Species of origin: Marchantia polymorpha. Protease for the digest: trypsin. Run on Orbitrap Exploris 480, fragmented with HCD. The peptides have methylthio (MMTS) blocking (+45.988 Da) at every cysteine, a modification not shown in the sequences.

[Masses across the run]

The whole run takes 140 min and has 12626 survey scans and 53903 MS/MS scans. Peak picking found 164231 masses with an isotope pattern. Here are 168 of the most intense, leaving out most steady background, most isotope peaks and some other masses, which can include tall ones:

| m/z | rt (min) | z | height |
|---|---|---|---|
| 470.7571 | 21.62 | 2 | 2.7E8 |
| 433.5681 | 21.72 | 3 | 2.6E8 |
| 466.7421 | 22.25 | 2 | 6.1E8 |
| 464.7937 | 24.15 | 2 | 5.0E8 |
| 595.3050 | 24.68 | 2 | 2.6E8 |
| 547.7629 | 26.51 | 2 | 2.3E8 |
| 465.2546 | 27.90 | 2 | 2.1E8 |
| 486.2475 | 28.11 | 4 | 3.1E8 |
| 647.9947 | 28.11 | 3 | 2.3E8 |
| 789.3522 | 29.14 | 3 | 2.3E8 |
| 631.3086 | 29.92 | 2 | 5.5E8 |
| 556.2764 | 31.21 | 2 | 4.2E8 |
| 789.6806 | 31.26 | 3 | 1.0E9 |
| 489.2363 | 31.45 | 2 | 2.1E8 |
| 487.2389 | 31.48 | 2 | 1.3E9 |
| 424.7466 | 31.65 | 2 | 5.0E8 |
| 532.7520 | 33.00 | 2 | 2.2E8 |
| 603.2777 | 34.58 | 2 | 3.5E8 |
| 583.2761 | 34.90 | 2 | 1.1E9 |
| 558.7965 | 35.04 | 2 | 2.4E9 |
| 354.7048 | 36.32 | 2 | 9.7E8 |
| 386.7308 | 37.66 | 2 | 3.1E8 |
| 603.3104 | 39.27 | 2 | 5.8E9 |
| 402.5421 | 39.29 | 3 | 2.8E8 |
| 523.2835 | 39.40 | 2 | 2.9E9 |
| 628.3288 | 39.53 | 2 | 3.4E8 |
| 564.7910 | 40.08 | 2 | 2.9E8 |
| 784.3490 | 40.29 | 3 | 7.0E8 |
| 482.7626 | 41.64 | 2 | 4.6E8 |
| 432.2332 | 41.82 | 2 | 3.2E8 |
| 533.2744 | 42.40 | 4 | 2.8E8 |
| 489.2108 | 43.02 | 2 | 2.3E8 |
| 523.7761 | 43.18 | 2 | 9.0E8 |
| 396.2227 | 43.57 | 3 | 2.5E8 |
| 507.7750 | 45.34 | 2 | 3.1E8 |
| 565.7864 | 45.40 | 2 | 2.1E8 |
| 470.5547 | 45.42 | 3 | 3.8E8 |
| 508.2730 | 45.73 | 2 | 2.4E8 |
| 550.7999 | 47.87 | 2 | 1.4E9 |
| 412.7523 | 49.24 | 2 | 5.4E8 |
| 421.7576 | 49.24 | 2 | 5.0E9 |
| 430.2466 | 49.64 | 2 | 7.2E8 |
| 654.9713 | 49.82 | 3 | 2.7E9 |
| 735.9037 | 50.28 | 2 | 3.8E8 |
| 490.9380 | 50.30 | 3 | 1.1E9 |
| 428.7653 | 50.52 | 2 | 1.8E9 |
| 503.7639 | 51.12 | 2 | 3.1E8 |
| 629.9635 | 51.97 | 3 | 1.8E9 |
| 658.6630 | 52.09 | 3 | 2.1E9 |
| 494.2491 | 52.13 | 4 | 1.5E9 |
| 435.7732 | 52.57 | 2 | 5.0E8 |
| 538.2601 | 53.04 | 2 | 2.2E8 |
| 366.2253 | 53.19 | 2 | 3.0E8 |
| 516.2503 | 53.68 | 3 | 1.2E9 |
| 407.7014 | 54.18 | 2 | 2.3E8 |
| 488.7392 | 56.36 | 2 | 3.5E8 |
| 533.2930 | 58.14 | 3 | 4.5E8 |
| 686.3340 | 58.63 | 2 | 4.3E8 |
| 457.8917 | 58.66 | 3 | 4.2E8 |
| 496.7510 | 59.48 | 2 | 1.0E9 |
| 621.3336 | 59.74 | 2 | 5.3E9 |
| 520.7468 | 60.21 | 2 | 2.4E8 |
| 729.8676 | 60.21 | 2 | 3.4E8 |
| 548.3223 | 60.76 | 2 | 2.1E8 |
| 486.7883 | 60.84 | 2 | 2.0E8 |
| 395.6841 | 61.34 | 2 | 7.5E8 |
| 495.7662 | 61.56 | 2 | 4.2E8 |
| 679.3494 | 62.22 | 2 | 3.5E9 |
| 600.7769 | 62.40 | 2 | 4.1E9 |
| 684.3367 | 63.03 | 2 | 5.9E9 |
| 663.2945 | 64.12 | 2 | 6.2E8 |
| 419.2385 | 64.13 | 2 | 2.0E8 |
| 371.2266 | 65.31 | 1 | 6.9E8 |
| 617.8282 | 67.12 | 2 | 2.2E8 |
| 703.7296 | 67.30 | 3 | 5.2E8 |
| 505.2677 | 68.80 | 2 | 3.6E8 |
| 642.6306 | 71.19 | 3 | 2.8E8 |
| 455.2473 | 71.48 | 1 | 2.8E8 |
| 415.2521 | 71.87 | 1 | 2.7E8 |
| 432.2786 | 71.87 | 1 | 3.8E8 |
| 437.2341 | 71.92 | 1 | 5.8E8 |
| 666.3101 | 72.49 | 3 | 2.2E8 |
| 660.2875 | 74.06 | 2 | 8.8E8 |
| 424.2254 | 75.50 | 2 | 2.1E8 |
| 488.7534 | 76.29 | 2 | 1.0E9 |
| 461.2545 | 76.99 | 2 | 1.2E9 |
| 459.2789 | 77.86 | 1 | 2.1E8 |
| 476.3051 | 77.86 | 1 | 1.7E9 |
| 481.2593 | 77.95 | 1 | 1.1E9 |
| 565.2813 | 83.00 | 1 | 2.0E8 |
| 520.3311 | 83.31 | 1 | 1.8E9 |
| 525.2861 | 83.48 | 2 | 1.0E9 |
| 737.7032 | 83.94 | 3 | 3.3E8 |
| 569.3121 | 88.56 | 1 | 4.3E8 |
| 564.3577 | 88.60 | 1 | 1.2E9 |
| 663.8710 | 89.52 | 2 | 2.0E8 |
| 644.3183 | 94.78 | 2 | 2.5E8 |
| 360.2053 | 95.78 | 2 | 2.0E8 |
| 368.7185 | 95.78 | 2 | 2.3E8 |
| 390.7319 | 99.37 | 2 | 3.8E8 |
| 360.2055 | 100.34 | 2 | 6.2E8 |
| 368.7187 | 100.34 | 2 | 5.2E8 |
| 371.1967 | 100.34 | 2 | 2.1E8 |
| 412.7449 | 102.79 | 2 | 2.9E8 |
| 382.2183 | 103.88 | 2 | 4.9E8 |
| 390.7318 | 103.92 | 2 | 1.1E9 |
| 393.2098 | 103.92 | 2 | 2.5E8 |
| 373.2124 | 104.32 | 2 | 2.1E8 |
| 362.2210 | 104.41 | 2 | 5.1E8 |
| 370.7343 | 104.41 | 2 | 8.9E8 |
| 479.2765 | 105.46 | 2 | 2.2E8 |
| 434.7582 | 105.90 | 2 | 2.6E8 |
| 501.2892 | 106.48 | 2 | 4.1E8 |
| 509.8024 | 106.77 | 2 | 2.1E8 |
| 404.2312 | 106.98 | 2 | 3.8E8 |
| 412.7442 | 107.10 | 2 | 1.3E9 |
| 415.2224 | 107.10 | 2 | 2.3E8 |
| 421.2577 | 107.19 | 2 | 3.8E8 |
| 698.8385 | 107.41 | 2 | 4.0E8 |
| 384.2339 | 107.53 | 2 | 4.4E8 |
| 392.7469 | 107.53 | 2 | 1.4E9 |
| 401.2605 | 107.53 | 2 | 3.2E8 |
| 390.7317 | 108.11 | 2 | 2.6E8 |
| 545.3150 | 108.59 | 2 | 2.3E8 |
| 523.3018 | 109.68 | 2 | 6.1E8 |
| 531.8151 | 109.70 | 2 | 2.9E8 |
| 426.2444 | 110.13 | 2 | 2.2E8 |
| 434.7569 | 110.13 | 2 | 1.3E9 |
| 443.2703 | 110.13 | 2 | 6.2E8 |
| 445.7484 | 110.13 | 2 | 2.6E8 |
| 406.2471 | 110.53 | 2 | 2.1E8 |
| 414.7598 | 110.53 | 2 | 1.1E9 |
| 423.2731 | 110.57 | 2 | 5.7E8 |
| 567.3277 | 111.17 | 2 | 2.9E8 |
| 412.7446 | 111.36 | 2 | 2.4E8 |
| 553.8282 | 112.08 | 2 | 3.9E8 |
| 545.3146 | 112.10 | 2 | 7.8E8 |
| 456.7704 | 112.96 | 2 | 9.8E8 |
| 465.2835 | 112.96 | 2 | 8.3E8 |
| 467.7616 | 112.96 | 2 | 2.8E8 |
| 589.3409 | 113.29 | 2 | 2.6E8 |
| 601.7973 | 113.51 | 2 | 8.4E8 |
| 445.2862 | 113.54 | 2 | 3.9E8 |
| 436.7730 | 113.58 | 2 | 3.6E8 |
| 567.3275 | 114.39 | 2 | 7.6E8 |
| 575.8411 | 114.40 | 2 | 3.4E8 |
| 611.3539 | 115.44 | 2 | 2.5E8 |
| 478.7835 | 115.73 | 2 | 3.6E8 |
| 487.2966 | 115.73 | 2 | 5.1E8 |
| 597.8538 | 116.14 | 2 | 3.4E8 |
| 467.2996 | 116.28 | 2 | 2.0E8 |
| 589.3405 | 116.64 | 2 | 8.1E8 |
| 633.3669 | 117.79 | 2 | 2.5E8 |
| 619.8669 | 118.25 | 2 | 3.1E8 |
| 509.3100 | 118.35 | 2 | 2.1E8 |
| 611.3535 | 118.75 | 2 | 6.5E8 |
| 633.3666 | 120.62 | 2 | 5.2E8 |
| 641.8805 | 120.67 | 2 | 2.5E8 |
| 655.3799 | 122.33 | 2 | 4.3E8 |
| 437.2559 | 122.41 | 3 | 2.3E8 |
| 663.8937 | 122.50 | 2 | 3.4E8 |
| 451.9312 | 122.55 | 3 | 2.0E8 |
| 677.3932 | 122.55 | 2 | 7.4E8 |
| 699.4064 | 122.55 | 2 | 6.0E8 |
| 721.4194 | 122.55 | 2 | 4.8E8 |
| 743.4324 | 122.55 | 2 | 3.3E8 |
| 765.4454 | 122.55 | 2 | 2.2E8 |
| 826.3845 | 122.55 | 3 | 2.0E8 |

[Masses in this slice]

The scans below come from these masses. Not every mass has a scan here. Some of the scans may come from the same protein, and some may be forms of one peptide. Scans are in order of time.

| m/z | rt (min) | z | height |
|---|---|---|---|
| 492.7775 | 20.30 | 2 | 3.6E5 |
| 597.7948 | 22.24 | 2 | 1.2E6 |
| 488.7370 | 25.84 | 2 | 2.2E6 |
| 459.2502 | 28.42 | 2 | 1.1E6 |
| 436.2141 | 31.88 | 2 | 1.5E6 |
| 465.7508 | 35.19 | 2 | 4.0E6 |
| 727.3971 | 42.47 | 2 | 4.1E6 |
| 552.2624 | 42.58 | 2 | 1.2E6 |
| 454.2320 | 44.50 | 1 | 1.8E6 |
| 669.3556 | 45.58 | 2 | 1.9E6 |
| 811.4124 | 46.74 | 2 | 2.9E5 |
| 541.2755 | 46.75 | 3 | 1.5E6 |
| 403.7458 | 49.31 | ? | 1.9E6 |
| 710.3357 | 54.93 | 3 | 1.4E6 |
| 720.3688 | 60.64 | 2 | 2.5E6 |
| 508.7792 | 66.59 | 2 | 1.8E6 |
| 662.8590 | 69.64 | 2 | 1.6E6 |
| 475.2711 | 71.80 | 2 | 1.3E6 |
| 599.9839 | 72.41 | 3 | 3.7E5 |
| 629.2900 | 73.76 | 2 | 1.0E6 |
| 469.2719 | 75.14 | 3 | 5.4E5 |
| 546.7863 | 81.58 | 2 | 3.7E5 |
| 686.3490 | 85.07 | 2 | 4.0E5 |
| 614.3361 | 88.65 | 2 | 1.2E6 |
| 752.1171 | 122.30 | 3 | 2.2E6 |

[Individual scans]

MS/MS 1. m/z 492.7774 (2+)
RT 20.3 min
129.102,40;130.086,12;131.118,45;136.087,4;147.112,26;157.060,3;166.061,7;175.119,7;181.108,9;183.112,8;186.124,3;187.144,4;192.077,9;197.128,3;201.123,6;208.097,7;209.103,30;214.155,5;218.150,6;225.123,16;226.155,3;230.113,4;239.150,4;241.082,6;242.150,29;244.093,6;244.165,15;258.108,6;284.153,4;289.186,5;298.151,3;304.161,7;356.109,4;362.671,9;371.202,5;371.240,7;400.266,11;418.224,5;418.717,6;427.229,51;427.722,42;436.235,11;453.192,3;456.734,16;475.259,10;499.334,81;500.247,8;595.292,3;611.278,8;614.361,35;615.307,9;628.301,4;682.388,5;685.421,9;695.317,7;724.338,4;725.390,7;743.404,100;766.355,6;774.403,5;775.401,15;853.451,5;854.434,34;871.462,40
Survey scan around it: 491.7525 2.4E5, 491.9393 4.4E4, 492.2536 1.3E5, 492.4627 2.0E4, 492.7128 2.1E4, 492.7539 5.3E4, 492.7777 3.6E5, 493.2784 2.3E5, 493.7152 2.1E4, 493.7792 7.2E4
Fragment matches:
mz,ion
147.112,y(1)
244.165,y(2)
400.266,y(3)
499.334,y(4)
614.361,y(5)
743.404,y(6)
871.462,y(7)
436.235,y(7)(2+)
242.150,b(2)
371.202,b(6)(2+)
129.102,y(1)-H2O
130.086,y(1)-NH3
226.155,y(2)-H2O
725.390,y(6)-H2O
853.451,y(7)-H2O
854.434,y(7)-NH3
427.229,y(7)-H2O(2+)
427.722,y(7)-NH3(2+)
225.123,b(2)-NH3
214.155,a(2)
230.113,internal QE-CO
258.108,internal QE
500.247,internal EDVR
Suggested sequence: IQEDVRPK
Reliability: 99%
Other candidates: nothing close
Protein: RAP domain-containing protein (AXG93_2415s1150, A0A176VXB7)

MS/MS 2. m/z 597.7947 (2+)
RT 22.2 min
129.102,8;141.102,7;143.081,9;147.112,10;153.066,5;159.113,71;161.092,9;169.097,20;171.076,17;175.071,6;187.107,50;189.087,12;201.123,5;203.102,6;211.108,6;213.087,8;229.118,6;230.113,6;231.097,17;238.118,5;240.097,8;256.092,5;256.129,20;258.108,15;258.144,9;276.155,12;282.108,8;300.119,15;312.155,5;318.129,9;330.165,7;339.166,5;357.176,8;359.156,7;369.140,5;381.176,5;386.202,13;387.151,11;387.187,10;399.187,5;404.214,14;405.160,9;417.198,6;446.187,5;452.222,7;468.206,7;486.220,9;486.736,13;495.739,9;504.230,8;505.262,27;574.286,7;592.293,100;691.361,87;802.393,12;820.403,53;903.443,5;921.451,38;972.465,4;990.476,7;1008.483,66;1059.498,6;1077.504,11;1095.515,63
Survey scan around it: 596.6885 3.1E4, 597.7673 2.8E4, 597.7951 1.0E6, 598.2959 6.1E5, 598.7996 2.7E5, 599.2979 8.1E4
Fragment matches:
mz,ion
147.112,y(1)
276.155,y(2)
404.214,y(3)
505.262,y(4)
592.293,y(5)
691.361,y(6)
820.403,y(7)
921.451,y(8)
1008.483,y(9)
1095.515,y(10)
187.107,b(2)
504.230,b(5)
129.102,y(1)-H2O
258.144,y(2)-H2O
386.202,y(3)-H2O
387.187,y(3)-NH3
574.286,y(5)-H2O
802.393,y(7)-H2O
903.443,y(8)-H2O
452.222,y(8)-H2O(2+)
990.476,y(9)-H2O
495.739,y(9)-H2O(2+)
1077.504,y(10)-H2O
169.097,b(2)-H2O
256.129,b(3)-H2O
357.176,b(4)-H2O
486.220,b(5)-H2O
159.113,a(2)
161.092,internal ST-CO
171.076,internal ST-H2O
175.071,internal SS
189.087,internal ST
201.123,internal EV-CO
203.102,internal TE-CO
211.108,internal EV-H2O
213.087,internal TE-H2O
229.118,internal EV
230.113,internal TQ
231.097,internal TE
240.097,internal QE-H2O
258.108,internal QE
300.119,internal STE-H2O
312.155,internal TEV-H2O
318.129,internal STE
330.165,internal TEV
359.156,internal TQE
405.160,internal SSTE
417.198,internal STEV
446.187,internal STQE
Suggested sequence: VSSTEVSTQEK
Reliability: 99%
Other candidates: nothing close
Protein: 4-hydroxy-tetrahydrodipicolinate synthase (Mp_1g21410, A0AAF6ASN6)

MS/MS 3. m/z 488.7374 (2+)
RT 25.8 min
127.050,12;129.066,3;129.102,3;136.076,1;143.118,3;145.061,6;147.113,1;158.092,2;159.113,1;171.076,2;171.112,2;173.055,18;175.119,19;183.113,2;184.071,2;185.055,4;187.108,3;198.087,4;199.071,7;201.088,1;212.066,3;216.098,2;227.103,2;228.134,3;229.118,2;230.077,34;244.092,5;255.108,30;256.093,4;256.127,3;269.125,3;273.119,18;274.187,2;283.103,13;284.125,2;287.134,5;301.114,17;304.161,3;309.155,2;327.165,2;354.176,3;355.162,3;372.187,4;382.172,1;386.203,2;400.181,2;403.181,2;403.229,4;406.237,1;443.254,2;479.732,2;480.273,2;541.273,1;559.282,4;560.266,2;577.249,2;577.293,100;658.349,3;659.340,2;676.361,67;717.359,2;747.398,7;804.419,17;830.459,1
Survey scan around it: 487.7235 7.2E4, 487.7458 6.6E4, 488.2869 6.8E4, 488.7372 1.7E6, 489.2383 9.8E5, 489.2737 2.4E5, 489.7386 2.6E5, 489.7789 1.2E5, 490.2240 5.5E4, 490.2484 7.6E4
Fragment matches:
mz,ion
175.119,y(1)
304.161,y(2)
403.229,y(3)
577.293,y(5)
676.361,y(6)
747.398,y(7)
804.419,y(8)
173.055,b(2)
230.077,b(3)
301.114,b(4)
400.181,b(5)
158.092,y(1)-NH3
287.134,y(2)-NH3
386.203,y(3)-NH3
559.282,y(5)-H2O
560.266,y(5)-NH3
658.349,y(6)-H2O
659.340,y(6)-NH3
212.066,b(3)-H2O
283.103,b(4)-H2O
382.172,b(5)-H2O
145.061,a(2)
273.119,a(4)
372.187,a(5)
479.732,prec-H2O(2+)
129.066,internal GA
143.118,internal AV-CO
159.113,internal VS-CO
171.112,internal AV
187.108,internal VS
228.134,internal GAV
229.118,internal VE
244.092,internal DGA
403.181,internal SSVE
Suggested sequence: GDGAVSSVER
Reliability: 99%
Other candidates: nothing close
Protein: Clp R domain-containing protein (AXG93_4368s1120, A0A176VZ33)

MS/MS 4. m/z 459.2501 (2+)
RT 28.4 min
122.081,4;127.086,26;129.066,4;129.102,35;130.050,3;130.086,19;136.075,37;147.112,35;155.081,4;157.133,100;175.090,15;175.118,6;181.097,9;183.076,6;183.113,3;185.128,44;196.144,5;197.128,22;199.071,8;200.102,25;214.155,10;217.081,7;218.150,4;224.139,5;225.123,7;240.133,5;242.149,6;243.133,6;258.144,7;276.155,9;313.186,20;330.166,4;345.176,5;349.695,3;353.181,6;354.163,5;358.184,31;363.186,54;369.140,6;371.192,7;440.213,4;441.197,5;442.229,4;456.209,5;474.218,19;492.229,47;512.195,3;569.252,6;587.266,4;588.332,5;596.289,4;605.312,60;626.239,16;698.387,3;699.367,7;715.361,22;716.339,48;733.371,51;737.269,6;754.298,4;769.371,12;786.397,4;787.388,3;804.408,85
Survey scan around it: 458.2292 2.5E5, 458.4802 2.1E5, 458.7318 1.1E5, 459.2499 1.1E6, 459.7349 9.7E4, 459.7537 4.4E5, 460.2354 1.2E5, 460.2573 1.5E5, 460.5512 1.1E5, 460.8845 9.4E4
Fragment matches:
mz,ion
147.112,y(1)
276.155,y(2)
363.186,y(3)
492.229,y(4)
605.312,y(5)
733.371,y(6)
804.408,y(7)
185.128,b(2)
313.186,b(3)
129.102,y(1)-H2O
130.086,y(1)-NH3
258.144,y(2)-H2O
345.176,y(3)-H2O
474.218,y(4)-H2O
715.361,y(6)-H2O
716.339,y(6)-NH3
358.184,y(6)-H2O(2+)
786.397,y(7)-H2O
787.388,y(7)-NH3
157.133,a(2)
199.071,internal ES-H2O
200.102,internal AQ
214.155,internal QI-CO
217.081,internal ES
225.123,internal IE-H2O
242.149,internal QI
243.133,internal IE
330.166,internal IES
353.181,internal QIE-H2O
371.192,internal QIE
442.229,internal AQIE
Suggested sequence: LAQIESEK
Reliability: 99%
Other candidates: nothing close
Protein: Flotillin-like (AXG93_2189s1440, A0A176WQW6)

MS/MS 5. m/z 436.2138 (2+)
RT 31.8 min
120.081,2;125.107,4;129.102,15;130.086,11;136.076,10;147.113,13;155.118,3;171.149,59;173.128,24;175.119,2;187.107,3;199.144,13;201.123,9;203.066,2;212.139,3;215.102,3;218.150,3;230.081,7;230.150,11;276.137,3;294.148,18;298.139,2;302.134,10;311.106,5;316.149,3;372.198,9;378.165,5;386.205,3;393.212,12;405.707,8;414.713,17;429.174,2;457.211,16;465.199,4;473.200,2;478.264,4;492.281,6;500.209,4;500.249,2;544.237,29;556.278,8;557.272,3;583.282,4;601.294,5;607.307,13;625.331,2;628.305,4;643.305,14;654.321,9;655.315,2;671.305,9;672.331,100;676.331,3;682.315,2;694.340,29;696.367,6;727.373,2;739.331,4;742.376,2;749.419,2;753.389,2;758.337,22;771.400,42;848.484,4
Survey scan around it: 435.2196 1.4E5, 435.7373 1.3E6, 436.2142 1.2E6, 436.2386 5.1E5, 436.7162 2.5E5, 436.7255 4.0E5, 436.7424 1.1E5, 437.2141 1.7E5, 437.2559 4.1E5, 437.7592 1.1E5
Fragment matches:
mz,ion
147.113,y(1)
294.148,y(2)
457.211,y(3)
556.278,y(4)
671.305,y(5)
758.337,y(6)
201.123,b(2)
316.149,b(3)
129.102,y(1)-H2O
130.086,y(1)-NH3
230.150,y(2)-CH4SO
276.137,y(2)-H2O
393.212,y(3)-CH4SO
492.281,y(4)-CH4SO
607.307,y(5)-CH4SO
694.340,y(6)-CH4SO
298.139,b(3)-H2O
173.128,a(2)
302.134,internal SDV
378.165,internal DVY
465.199,internal SDVY
136.076,immonium Y
Suggested sequence: LSDVYM(+15.99)K
Reliability: 99%
Other candidates: nothing close
Protein: Ribulose bisphosphate carboxylase/oxygenase activase AAA helical domain-containing protein (AXG93_2752s1910, A0A176VVL5)

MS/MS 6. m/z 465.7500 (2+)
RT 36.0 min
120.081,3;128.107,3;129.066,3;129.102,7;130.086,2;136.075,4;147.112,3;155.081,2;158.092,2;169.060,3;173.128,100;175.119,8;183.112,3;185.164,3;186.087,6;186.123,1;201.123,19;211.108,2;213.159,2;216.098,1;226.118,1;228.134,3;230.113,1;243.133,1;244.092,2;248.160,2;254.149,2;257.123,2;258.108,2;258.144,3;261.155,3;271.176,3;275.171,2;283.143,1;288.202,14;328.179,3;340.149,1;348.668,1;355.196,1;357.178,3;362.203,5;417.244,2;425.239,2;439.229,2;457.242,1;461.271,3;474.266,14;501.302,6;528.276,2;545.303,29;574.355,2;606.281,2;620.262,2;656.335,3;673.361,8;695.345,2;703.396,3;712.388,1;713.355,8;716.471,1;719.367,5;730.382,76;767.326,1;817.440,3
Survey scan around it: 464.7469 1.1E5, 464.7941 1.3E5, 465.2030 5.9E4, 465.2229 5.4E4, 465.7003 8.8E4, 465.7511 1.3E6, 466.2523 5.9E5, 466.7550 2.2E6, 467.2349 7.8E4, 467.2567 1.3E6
Fragment matches:
mz,ion
175.119,y(1)
288.202,y(2)
417.244,y(3)
474.266,y(4)
545.303,y(5)
673.361,y(6)
730.382,y(7)
201.123,b(2)
258.144,b(3)
457.242,b(5)
158.092,y(1)-NH3
271.176,y(2)-NH3
528.276,y(5)-NH3
656.335,y(6)-NH3
328.179,y(6)-H2O(2+)
713.355,y(7)-NH3
357.178,y(7)-NH3(2+)
183.112,b(2)-H2O
439.229,b(5)-H2O
173.128,a(2)
129.066,internal AG
186.087,internal GQ
243.133,internal EI
257.123,internal GQA
258.108,internal AGE
Suggested sequence: SLGQAGEIR
Reliability: 90%
Other candidates: nothing close
Protein: RAP domain-containing protein (AXG93_2415s1150, A0A176VXB7)

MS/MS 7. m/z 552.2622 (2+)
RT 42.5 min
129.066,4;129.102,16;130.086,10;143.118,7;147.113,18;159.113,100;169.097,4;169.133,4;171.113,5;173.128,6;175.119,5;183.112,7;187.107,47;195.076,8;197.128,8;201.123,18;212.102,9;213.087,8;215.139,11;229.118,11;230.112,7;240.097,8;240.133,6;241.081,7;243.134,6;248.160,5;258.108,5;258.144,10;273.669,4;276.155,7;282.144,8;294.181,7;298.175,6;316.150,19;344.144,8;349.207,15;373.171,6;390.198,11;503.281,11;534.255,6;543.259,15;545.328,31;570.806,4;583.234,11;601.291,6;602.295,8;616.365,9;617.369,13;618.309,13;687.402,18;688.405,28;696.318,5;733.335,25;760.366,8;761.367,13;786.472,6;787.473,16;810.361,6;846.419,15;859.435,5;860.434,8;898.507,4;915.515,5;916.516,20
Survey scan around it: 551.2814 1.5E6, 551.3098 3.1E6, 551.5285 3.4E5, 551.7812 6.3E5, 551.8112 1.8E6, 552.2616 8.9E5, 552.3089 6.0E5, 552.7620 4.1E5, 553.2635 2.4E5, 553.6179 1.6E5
Fragment matches:
mz,ion
147.113,y(1)
276.155,y(2)
390.198,y(3)
503.281,y(4)
618.309,y(5)
733.335,y(6)
846.419,y(7)
258.108,b(2)
129.102,y(1)-H2O
130.086,y(1)-NH3
258.144,y(2)-H2O
373.171,y(3)-NH3
240.097,b(2)-H2O
241.081,b(2)-NH3
583.234,b(5)-H2O
696.318,b(6)-H2O
810.361,b(7)-H2O
230.112,a(2)
543.259,prec-H2O(2+)
344.144,internal LDD
Suggested sequence: QELDDLNEK
Reliability: 99%
Other candidates: nothing close
Protein: Clp R domain-containing protein (AXG93_4368s1120, A0A176VZ33)
Probable co-eluting peptide: SVEVAAPVTTK [z=2] - b(2) 187.107, y(2) 248.160, b(3) 316.150, y(3) 349.207, y(5) 545.328, y(6) 616.365, y(7) 687.402, y(8) 786.472, y(9) 915.515

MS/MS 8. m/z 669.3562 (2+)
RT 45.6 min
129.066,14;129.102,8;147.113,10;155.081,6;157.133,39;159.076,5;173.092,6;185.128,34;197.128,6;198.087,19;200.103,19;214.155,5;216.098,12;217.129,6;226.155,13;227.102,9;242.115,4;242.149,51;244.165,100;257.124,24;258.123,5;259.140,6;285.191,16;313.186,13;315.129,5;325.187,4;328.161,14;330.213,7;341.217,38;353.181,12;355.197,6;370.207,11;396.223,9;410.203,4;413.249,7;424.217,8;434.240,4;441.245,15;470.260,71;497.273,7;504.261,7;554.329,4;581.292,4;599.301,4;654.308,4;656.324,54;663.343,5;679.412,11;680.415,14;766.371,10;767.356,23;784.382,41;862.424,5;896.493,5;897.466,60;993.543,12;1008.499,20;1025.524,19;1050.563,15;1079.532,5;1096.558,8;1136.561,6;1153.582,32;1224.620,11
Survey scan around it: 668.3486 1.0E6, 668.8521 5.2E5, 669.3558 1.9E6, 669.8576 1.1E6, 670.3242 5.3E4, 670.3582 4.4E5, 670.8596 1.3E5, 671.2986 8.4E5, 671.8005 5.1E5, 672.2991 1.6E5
Fragment matches:
mz,ion
147.113,y(1)
244.165,y(2)
470.260,y(4)
599.301,y(5)
656.324,y(6)
784.382,y(7)
897.466,y(8)
1025.524,y(9)
1096.558,y(10)
1153.582,y(11)
1224.620,y(12)
185.128,b(2)
242.149,b(3)
313.186,b(4)
441.245,b(5)
554.329,b(6)
129.102,y(1)-H2O
226.155,y(2)-H2O
355.197,y(3)-H2O
581.292,y(5)-H2O
766.371,y(7)-H2O
767.356,y(7)-NH3
1008.499,y(9)-NH3
504.261,y(9)-H2O(2+)
1079.532,y(10)-NH3
1136.561,y(11)-NH3
424.217,b(5)-NH3
157.133,a(2)
214.155,a(3)
285.191,a(4)
413.249,a(5)
129.066,internal AG
200.103,internal AQ
227.102,internal EP
257.124,internal GAQ
315.129,internal QGE
328.161,internal AGAQ
370.207,internal QLQ
Suggested sequence: LAGAQLQGEPEPK
Reliability: 99%
Other candidates: nothing close
Protein: Uncharacterized protein (AXG93_4324s1290, A0A176W1P3)

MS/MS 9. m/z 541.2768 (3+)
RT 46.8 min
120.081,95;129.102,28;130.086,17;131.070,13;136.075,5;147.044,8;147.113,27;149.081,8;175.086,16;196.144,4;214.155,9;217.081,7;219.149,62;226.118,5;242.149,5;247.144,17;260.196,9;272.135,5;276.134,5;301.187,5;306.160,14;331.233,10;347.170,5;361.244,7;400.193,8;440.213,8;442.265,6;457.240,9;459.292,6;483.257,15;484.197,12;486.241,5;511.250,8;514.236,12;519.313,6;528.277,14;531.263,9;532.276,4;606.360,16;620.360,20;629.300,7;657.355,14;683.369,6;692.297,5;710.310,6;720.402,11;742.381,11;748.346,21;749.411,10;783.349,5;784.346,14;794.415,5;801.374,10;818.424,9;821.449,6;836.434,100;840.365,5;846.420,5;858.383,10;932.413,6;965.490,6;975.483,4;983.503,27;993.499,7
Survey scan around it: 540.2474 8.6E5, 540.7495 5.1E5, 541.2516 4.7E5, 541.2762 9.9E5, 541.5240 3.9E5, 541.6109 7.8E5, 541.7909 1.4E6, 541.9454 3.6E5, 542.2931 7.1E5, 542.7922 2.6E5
Fragment matches:
mz,ion
147.113,y(1)
260.196,y(2)
331.233,y(3)
459.292,y(4)
606.360,y(5)
720.402,y(6)
821.449,y(7)
993.499,y(9)
457.240,b(4)
528.277,b(5)
801.374,b(8)
129.102,y(1)-H2O
130.086,y(1)-NH3
442.265,y(4)-NH3
975.483,y(9)-H2O
440.213,b(4)-NH3
511.250,b(5)-NH3
306.160,b(6)-H2O(2+)
784.346,b(8)-NH3
347.170,internal FQA
120.081,immonium F
Suggested sequence: KVDNATGDTNFQALK
Reliability: 99%
Other candidates: nothing close
Protein: Clp R domain-containing protein (AXG93_4368s1120, A0A176VZ33)
Probable co-eluting peptide: VFSETGTTLK [z=2] - b(2) 247.144, y(3) 361.244, y(5) 519.313, y(6) 620.360, y(8) 836.434, y(9) 983.503

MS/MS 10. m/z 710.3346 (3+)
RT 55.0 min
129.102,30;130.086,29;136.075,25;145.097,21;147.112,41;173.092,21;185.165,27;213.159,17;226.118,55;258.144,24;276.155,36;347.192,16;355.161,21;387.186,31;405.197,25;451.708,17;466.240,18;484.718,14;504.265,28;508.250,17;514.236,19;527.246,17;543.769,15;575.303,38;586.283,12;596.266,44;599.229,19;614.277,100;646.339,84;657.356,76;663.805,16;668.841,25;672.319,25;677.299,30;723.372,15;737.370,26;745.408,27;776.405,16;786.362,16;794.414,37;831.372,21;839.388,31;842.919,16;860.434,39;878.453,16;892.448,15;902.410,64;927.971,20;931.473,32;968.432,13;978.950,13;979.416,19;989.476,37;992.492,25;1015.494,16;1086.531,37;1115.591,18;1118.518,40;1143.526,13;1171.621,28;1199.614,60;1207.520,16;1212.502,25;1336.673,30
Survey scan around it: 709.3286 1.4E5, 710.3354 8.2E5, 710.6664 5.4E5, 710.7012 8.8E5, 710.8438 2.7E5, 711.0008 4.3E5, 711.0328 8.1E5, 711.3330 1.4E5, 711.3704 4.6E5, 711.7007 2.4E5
Fragment matches:
mz,ion
147.112,y(1)
276.155,y(2)
405.197,y(3)
504.265,y(4)
575.303,y(5)
646.339,y(6)
745.408,y(7)
860.434,y(8)
989.476,y(9)
1118.518,y(10)
672.319,y(12)(2+)
978.950,y(19)(2+)
173.092,b(2)
786.362,b(9)
129.102,y(1)-H2O
130.086,y(1)-NH3
258.144,y(2)-H2O
387.186,y(3)-H2O
663.805,y(12)-NH3(2+)
145.097,a(2)
355.161,internal PQE
527.246,internal PPSSSA
599.229,internal PQEED
Suggested sequence: ATPPSSSASPQEEDVAAVEEK
Reliability: 99%
Other candidates: nothing close
Protein: Ribulose bisphosphate carboxylase/oxygenase activase AAA helical domain-containing protein (AXG93_2752s1910, A0A176VVL5)

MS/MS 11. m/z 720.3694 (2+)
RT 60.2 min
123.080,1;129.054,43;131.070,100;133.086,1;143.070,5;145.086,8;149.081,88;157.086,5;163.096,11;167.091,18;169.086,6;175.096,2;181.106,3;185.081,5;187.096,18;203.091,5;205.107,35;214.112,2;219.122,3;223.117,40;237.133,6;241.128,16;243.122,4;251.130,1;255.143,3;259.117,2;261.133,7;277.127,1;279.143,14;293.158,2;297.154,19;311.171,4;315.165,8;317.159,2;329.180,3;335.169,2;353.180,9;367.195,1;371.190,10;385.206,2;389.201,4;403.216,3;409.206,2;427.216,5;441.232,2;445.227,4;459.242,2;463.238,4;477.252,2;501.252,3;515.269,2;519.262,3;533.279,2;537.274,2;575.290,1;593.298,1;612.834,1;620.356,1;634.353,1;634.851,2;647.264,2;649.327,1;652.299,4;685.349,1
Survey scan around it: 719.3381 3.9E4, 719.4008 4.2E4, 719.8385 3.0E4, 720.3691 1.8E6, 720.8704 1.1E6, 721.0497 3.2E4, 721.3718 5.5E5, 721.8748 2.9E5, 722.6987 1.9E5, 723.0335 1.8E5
Fragment matches: none
Suggested sequence: unknown

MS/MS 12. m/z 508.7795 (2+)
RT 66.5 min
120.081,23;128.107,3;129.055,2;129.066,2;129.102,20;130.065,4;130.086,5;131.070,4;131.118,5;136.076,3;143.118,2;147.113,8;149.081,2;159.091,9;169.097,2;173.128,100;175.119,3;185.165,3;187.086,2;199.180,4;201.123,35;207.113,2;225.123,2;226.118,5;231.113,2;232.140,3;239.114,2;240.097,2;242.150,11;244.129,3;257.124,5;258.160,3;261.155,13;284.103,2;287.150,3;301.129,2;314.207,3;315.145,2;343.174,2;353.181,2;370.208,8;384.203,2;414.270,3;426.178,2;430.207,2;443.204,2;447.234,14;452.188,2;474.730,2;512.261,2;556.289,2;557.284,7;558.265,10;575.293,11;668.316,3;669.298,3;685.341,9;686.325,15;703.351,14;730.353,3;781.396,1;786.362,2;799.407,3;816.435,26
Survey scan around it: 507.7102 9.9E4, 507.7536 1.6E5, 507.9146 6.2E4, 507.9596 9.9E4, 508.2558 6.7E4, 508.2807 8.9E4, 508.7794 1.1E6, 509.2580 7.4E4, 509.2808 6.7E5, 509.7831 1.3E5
Fragment matches:
mz,ion
147.113,y(1)
261.155,y(2)
447.234,y(3)
575.293,y(4)
703.351,y(5)
816.435,y(6)
201.123,b(2)
314.207,b(3)
129.102,y(1)-H2O
130.086,y(1)-NH3
244.129,y(2)-NH3
430.207,y(3)-NH3
557.284,y(4)-H2O
558.265,y(4)-NH3
686.325,y(5)-NH3
799.407,y(6)-NH3
173.128,a(2)
242.150,internal LQ
257.124,internal QQ
287.150,internal QW-CO
301.129,internal WN
315.145,internal QW
370.208,internal LQQ
443.204,internal QQW
556.289,internal LQQW
159.091,immonium W
Suggested sequence: SLLQQWNK
Reliability: 99%
Other candidates: nothing close
Protein: Uncharacterized protein (AXG93_4324s1290, A0A176W1P3)

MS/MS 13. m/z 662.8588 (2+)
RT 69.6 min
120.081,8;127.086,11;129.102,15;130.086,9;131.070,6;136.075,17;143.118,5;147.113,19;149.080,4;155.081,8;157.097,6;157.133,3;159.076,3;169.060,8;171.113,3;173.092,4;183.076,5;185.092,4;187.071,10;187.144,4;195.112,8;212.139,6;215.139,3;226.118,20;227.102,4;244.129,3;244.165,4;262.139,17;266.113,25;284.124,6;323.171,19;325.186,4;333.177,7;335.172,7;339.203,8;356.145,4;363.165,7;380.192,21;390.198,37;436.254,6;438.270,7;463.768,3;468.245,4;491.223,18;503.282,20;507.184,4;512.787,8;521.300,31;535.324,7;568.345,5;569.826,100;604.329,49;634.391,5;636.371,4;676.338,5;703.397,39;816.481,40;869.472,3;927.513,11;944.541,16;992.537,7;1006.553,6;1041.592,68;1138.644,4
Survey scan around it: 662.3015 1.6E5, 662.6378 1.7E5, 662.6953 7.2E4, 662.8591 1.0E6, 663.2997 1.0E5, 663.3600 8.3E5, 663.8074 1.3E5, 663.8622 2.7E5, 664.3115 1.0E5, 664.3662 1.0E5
Fragment matches:
mz,ion
147.113,y(1)
262.139,y(2)
333.177,y(3)
390.198,y(4)
503.282,y(5)
604.329,y(6)
703.397,y(7)
816.481,y(8)
944.541,y(9)
1041.592,y(10)
521.300,y(10)(2+)
1138.644,y(11)
569.826,y(11)(2+)
187.071,b(2)
284.124,b(3)
992.537,b(10)
129.102,y(1)-H2O
130.086,y(1)-NH3
244.129,y(2)-H2O
927.513,y(9)-NH3
463.768,y(9)-H2O(2+)
512.787,y(10)-NH3(2+)
169.060,b(2)-H2O
266.113,b(3)-H2O
363.165,b(4)-H2O
491.223,b(5)-H2O
159.076,a(2)
127.086,internal GP-CO
143.118,internal IG-CO
155.081,internal GP
171.113,internal IG
187.144,internal TI-CO
195.112,internal PP
215.139,internal TI
226.118,internal PQ
323.171,internal PPQ
339.203,internal PQL
380.192,internal GPPQ
436.254,internal PPQL
438.270,internal PQLV
535.324,internal PPQLV
636.371,internal PPQLVT
Suggested sequence: EGPPQLVTIGADK
Reliability: 99%
Other candidates: nothing close
Protein: Uncharacterized protein (AXG93_4324s1290, A0A176W1P3)

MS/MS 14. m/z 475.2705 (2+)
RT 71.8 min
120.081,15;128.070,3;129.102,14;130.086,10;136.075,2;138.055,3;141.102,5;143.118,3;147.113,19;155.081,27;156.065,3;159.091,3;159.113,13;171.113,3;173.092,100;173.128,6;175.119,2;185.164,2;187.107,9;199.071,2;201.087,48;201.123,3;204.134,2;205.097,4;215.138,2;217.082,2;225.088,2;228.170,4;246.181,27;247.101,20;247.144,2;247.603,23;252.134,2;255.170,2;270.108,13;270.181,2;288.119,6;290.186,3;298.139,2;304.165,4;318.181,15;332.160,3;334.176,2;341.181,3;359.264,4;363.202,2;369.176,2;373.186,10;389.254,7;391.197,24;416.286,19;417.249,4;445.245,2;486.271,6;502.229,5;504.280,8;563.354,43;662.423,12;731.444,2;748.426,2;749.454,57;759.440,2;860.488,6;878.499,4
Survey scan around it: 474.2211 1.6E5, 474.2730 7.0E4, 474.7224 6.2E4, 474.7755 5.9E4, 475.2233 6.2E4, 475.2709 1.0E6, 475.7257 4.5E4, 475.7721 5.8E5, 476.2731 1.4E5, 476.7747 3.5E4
Fragment matches:
mz,ion
147.113,y(1)
246.181,y(2)
359.264,y(3)
416.286,y(4)
563.354,y(5)
662.423,y(6)
749.454,y(7)
878.499,y(8)
201.087,b(2)
288.119,b(3)
129.102,y(1)-H2O
130.086,y(1)-NH3
228.170,y(2)-H2O
731.444,y(7)-H2O
860.488,y(8)-H2O
270.108,b(3)-H2O
369.176,b(4)-H2O
173.092,a(2)
143.118,internal GI-CO
159.113,internal SV-CO
171.113,internal GI
187.107,internal SV
199.071,internal ES-H2O
205.097,internal FG
217.082,internal ES
247.144,internal VF
270.181,internal GIV
304.165,internal VFG
318.181,internal FGI
334.176,internal SVF
391.197,internal SVFG
417.249,internal VFGI
120.081,immonium F
Suggested sequence: AESVFGIVK
Reliability: 99%
Other candidates: nothing close
Protein: Uncharacterized protein (AXG93_4324s1290, A0A176W1P3)

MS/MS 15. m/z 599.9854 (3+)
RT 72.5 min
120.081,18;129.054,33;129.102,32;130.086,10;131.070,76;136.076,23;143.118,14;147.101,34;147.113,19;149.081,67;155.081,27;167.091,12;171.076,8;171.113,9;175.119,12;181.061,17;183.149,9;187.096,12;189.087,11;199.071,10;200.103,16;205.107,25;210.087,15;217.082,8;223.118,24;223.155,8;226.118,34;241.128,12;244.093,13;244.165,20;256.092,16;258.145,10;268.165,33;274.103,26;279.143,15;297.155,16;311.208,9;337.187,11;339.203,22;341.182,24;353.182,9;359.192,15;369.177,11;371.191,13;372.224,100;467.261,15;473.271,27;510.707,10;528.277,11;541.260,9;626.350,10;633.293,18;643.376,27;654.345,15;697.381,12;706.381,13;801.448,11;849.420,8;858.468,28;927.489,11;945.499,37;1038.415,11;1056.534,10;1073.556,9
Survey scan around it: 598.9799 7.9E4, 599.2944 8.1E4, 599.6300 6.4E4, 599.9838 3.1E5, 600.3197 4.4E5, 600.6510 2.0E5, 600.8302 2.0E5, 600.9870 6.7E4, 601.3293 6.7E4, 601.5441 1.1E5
Fragment matches:
mz,ion
147.113,y(1)
372.224,y(3)
473.271,y(4)
643.376,y(6)
801.448,y(8)
858.468,y(9)
945.499,y(10)
1073.556,y(11)
706.381,y(15)(2+)
217.082,b(2)
274.103,b(3)
541.260,b(6)
654.345,b(7)
129.102,y(1)-H2O
130.086,y(1)-NH3
258.145,y(2)-NH3
626.350,y(6)-NH3
927.489,y(10)-H2O
1056.534,y(11)-NH3
528.277,y(11)-H2O(2+)
697.381,y(15)-H2O(2+)
199.071,b(2)-H2O
256.092,b(3)-H2O
369.177,b(4)-H2O
189.087,a(2)
268.165,internal GLP
339.203,internal PGLA
467.261,internal PGLAQ
Suggested sequence: ESGLPGLAQSGGTGLTPQK
Reliability: 90%
Other candidates: nothing close
Protein: Uncharacterized protein (AXG93_4324s1290, A0A176W1P3)

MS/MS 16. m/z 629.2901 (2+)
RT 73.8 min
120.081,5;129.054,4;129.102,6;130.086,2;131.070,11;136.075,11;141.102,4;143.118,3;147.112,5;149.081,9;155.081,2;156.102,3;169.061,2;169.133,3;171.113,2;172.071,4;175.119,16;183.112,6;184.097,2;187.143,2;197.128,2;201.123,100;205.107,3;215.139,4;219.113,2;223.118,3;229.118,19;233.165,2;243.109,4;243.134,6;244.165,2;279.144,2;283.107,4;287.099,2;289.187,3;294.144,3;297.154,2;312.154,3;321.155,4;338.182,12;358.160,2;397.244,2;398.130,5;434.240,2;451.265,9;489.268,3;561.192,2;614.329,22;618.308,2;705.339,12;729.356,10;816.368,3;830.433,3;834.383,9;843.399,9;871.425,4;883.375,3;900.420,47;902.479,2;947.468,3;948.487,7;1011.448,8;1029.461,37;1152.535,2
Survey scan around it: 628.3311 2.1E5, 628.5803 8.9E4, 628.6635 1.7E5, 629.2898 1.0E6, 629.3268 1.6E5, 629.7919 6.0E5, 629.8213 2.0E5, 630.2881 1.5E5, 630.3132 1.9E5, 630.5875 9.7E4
Fragment matches:
mz,ion
175.119,y(1)
338.182,y(2)
451.265,y(3)
614.329,y(4)
729.356,y(5)
843.399,y(6)
900.420,y(7)
1029.461,y(8)
229.118,b(2)
358.160,b(3)
321.155,y(2)-NH3
434.240,y(3)-NH3
1011.448,y(8)-H2O
201.123,a(2)
172.071,internal GN
215.139,internal LE-CO
243.134,internal LE
287.099,internal GND
136.075,immonium Y
Suggested sequence: DLEGNDYLYR
Reliability: 99%
Other candidates: nothing close
Protein: Ribulose bisphosphate carboxylase/oxygenase activase AAA helical domain-containing protein (AXG93_2752s1910, A0A176VVL5)

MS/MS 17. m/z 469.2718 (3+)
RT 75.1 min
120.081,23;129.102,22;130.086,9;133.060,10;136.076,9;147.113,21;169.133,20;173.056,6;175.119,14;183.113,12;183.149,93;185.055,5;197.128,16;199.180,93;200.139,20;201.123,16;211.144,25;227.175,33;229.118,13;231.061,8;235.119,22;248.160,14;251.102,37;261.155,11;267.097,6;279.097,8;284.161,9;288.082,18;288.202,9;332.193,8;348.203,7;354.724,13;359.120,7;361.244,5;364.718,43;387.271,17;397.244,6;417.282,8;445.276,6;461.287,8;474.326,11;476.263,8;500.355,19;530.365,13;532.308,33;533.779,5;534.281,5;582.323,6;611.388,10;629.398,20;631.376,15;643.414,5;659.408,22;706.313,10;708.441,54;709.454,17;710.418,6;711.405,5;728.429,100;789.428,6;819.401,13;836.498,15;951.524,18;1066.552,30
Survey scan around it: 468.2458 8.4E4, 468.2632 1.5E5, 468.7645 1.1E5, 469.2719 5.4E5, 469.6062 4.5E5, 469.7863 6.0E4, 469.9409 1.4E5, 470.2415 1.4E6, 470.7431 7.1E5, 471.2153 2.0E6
Fragment matches:
mz,ion
147.113,y(1)
248.160,y(2)
361.244,y(3)
474.326,y(4)
611.388,y(5)
708.441,y(6)
354.724,y(6)(2+)
836.498,y(8)
951.524,y(9)
476.263,y(9)(2+)
1066.552,y(10)
533.779,y(10)(2+)
227.175,b(2)
129.102,y(1)-H2O
130.086,y(1)-NH3
199.180,a(2)
288.082,internal DDG
348.203,internal PHL
359.120,internal DDGA
461.287,internal PHLL
534.281,y(10)(2+)+i
Suggested sequence: ILLDDGAPHLLTK
Reliability: 99%
Other candidates: nothing close
Protein: Uncharacterized protein (AXG93_4324s1290, A0A176W1P3)

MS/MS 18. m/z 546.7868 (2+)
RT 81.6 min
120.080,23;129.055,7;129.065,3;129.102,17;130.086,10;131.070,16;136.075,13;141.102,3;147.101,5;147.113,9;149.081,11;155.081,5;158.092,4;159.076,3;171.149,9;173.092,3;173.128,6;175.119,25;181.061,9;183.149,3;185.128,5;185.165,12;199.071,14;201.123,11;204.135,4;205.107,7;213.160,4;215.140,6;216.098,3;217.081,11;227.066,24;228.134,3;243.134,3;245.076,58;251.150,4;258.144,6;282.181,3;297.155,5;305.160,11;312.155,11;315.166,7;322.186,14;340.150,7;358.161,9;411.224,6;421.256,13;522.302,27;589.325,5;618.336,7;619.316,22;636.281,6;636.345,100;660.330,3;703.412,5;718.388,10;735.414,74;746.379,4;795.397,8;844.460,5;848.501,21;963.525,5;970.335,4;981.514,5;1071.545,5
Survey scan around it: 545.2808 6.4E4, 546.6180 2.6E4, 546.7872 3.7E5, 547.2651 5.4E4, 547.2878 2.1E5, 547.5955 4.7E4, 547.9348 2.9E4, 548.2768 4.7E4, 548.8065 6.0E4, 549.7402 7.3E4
Fragment matches:
mz,ion
175.119,y(1)
322.186,y(2)
421.256,y(3)
522.302,y(4)
636.345,y(5)
735.414,y(6)
848.501,y(7)
963.525,y(8)
245.076,b(2)
358.161,b(3)
158.092,y(1)-NH3
305.160,y(2)-NH3
618.336,y(5)-H2O
619.316,y(5)-NH3
718.388,y(6)-NH3
227.066,b(2)-H2O
340.150,b(3)-H2O
217.081,a(2)
173.128,internal TV-CO
185.165,internal IV-CO
201.123,internal TV
213.160,internal IV
216.098,internal NT
297.155,internal VNT-H2O
315.166,internal VNT
120.080,immonium F
Suggested sequence: EDIVNTVFR
Reliability: 99%
Other candidates: nothing close
Protein: Ribulose bisphosphate carboxylase/oxygenase activase AAA helical domain-containing protein (AXG93_2752s1910, A0A176VVL5)

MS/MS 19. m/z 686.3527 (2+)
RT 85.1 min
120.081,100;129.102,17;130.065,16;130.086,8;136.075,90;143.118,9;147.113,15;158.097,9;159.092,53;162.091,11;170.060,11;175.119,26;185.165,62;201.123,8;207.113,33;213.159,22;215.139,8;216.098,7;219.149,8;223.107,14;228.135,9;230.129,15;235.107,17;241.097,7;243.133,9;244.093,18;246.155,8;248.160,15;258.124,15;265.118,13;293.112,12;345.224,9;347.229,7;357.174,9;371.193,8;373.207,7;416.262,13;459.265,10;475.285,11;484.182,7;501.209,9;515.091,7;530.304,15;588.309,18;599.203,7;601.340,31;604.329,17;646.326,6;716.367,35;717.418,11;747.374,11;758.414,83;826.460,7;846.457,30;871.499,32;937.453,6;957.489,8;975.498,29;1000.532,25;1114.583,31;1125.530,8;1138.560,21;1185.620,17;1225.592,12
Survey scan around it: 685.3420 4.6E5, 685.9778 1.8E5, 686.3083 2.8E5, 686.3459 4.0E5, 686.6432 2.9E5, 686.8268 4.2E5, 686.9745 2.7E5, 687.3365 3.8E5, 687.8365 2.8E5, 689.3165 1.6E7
Fragment matches:
mz,ion
175.119,y(1)
345.224,y(3)
459.265,y(4)
588.309,y(5)
758.414,y(7)
871.499,y(8)
1000.532,y(9)
1114.583,y(10)
1185.620,y(11)
258.124,b(2)
501.209,b(4)
484.182,b(4)-NH3
230.129,a(2)
357.174,internal NEI
159.092,immonium W
Suggested sequence: WANEIGIENLGR
Reliability: 99%
Other candidates: nothing close
Protein: Ribulose bisphosphate carboxylase/oxygenase activase AAA helical domain-containing protein (AXG93_2752s1910, A0A176VVL5)

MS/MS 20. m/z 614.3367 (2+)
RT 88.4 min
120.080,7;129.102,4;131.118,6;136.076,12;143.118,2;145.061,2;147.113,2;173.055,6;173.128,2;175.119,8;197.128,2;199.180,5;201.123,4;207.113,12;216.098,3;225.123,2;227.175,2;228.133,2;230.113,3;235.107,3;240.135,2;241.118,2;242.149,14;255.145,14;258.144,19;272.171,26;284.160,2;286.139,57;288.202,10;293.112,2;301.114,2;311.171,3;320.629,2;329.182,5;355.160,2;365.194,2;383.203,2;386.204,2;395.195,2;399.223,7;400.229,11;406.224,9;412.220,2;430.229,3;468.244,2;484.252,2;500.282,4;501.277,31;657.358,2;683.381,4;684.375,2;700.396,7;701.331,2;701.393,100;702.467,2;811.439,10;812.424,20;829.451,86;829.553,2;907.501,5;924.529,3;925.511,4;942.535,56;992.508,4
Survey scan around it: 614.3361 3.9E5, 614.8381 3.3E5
Fragment matches:
mz,ion
175.119,y(1)
272.171,y(2)
400.229,y(3)
501.277,y(4)
701.393,y(6)
829.451,y(7)
942.535,y(8)
173.055,b(2)
286.139,b(3)
399.223,b(4)
255.145,y(2)-NH3
383.203,y(3)-NH3
484.252,y(4)-NH3
683.381,y(6)-H2O
811.439,y(7)-H2O
812.424,y(7)-NH3
406.224,y(7)-H2O(2+)
924.529,y(8)-H2O
925.511,y(8)-NH3
145.061,a(2)
258.144,a(3)
173.128,internal SL-CO
199.180,internal IL-CO
201.123,internal SL
216.098,internal QS
227.175,internal IL
230.113,internal TQ
242.149,internal LQ
311.171,internal LQS-H2O
329.182,internal LQS
430.229,internal QSLT
Suggested sequence: DGILQSLTQPR
Reliability: 99%
Other candidates: nothing close
Protein: Uncharacterized protein (AXG93_4324s1290, A0A176W1P3)

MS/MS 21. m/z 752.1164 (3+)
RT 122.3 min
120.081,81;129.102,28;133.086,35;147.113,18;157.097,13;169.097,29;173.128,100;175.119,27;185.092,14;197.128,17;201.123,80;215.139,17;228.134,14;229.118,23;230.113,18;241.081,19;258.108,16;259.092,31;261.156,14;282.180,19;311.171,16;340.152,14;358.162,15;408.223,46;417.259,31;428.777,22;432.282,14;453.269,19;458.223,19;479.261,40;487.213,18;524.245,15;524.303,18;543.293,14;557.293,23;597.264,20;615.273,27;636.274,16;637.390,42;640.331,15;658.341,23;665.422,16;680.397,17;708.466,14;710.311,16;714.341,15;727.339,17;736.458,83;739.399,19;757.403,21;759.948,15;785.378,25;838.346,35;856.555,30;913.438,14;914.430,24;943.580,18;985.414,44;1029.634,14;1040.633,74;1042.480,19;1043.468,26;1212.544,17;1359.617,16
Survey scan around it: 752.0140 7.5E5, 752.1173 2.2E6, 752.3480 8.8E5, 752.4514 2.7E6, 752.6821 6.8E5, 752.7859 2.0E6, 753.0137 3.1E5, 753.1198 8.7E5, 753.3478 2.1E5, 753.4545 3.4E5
Fragment matches:
mz,ion
147.113,y(1)
432.282,y(4)
856.555,y(8)
428.777,y(8)(2+)
943.580,y(9)
1040.633,y(10)
759.948,y(15)(2+)
169.097,b(2)
282.180,b(3)
524.303,b(5)
637.390,b(6)
736.458,b(7)
1029.634,b(10)
129.102,y(1)-H2O
708.466,a(7)
311.171,internal PVN
408.223,internal PPVN
453.269,internal PLIE
479.261,internal PPVNA
665.422,internal PLIEIV
Suggested sequence: APLIEIVPPVNAPSPTILALTK
Reliability: 99%
Other candidates: nothing close
Protein: Uncharacterized protein (AXG93_4324s1290, A0A176W1P3)

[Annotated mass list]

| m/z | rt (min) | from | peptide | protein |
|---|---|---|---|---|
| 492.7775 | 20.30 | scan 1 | IQEDVRPK | RAP domain-containing protein (A0A176VXB7) |
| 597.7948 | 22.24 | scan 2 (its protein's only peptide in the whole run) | VSSTEVSTQEK | 4-hydroxy-tetrahydrodipicolinate synthase (A0AAF6ASN6) (rests on one peptide) |
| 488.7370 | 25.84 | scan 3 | GDGAVSSVER | Clp R domain-containing protein (A0A176VZ33) |
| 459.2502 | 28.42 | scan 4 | LAQIESEK | Flotillin-like (A0A176WQW6) |
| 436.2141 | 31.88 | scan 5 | LSDVYM(+15.99)K | Ribulose bisphosphate carboxylase/oxygenase activase AAA helical domain-containing protein (A0A176VVL5) |
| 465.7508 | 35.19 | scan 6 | SLGQAGEIR | RAP domain-containing protein (A0A176VXB7) |
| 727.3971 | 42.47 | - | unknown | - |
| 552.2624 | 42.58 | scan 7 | QELDDLNEK | Clp R domain-containing protein (A0A176VZ33) |
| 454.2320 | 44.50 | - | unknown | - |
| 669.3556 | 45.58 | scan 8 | LAGAQLQGEPEPK | Uncharacterized protein (A0A176W1P3) |
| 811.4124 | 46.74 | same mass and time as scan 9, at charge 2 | KVDNATGDTNFQALK | Clp R domain-containing protein (A0A176VZ33) |
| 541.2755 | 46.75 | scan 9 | KVDNATGDTNFQALK | Clp R domain-containing protein (A0A176VZ33) |
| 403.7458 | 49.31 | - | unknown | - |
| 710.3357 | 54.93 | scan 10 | ATPPSSSASPQEEDVAAVEEK | Ribulose bisphosphate carboxylase/oxygenase activase AAA helical domain-containing protein (A0A176VVL5) |
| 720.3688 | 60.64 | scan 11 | unknown | - |
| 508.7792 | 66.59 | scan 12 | SLLQQWNK | Uncharacterized protein (A0A176W1P3) |
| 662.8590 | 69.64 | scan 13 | EGPPQLVTIGADK | Uncharacterized protein (A0A176W1P3) |
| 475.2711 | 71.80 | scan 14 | AESVFGIVK | Uncharacterized protein (A0A176W1P3) |
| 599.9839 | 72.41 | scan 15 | ESGLPGLAQSGGTGLTPQK | Uncharacterized protein (A0A176W1P3) |
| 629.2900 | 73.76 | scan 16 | DLEGNDYLYR | Ribulose bisphosphate carboxylase/oxygenase activase AAA helical domain-containing protein (A0A176VVL5) |
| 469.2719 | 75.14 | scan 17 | ILLDDGAPHLLTK | Uncharacterized protein (A0A176W1P3) |
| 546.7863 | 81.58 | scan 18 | EDIVNTVFR | Ribulose bisphosphate carboxylase/oxygenase activase AAA helical domain-containing protein (A0A176VVL5) |
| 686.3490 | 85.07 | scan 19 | WANEIGIENLGR | Ribulose bisphosphate carboxylase/oxygenase activase AAA helical domain-containing protein (A0A176VVL5) |
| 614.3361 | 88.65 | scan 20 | DGILQSLTQPR | Uncharacterized protein (A0A176W1P3) |
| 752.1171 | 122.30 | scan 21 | APLIEIVPPVNAPSPTILALTK | Uncharacterized protein (A0A176W1P3) |

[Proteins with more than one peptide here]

- Scans 1 and 6: 2 peptides of RAP domain-containing protein (AXG93_2415s1150, A0A176VXB7). These scans cover residues 282-298 of its 757 residues.
- Scans 3, 7 and 9: 3 peptides of Clp R domain-containing protein (AXG93_4368s1120, A0A176VZ33). These scans cover residues 55-64, 151-165 and 447-455 of its 913 residues.
- Scans 5, 10, 16, 18 and 19: 5 peptides of Ribulose bisphosphate carboxylase/oxygenase activase AAA helical domain-containing protein (AXG93_2752s1910, A0A176VVL5). These scans cover residues 144-164, 191-200, 374-382, 424-435 and 478-484 of its 495 residues.
- Scans 8, 12, 13, 14, 15, 17, 20 and 21: 8 peptides of Uncharacterized protein (AXG93_4324s1290, A0A176W1P3). These scans cover residues 59-71, 276-288, 581-593, 996-1004, 1119-1126 and 1155-1206 of its 1478 residues.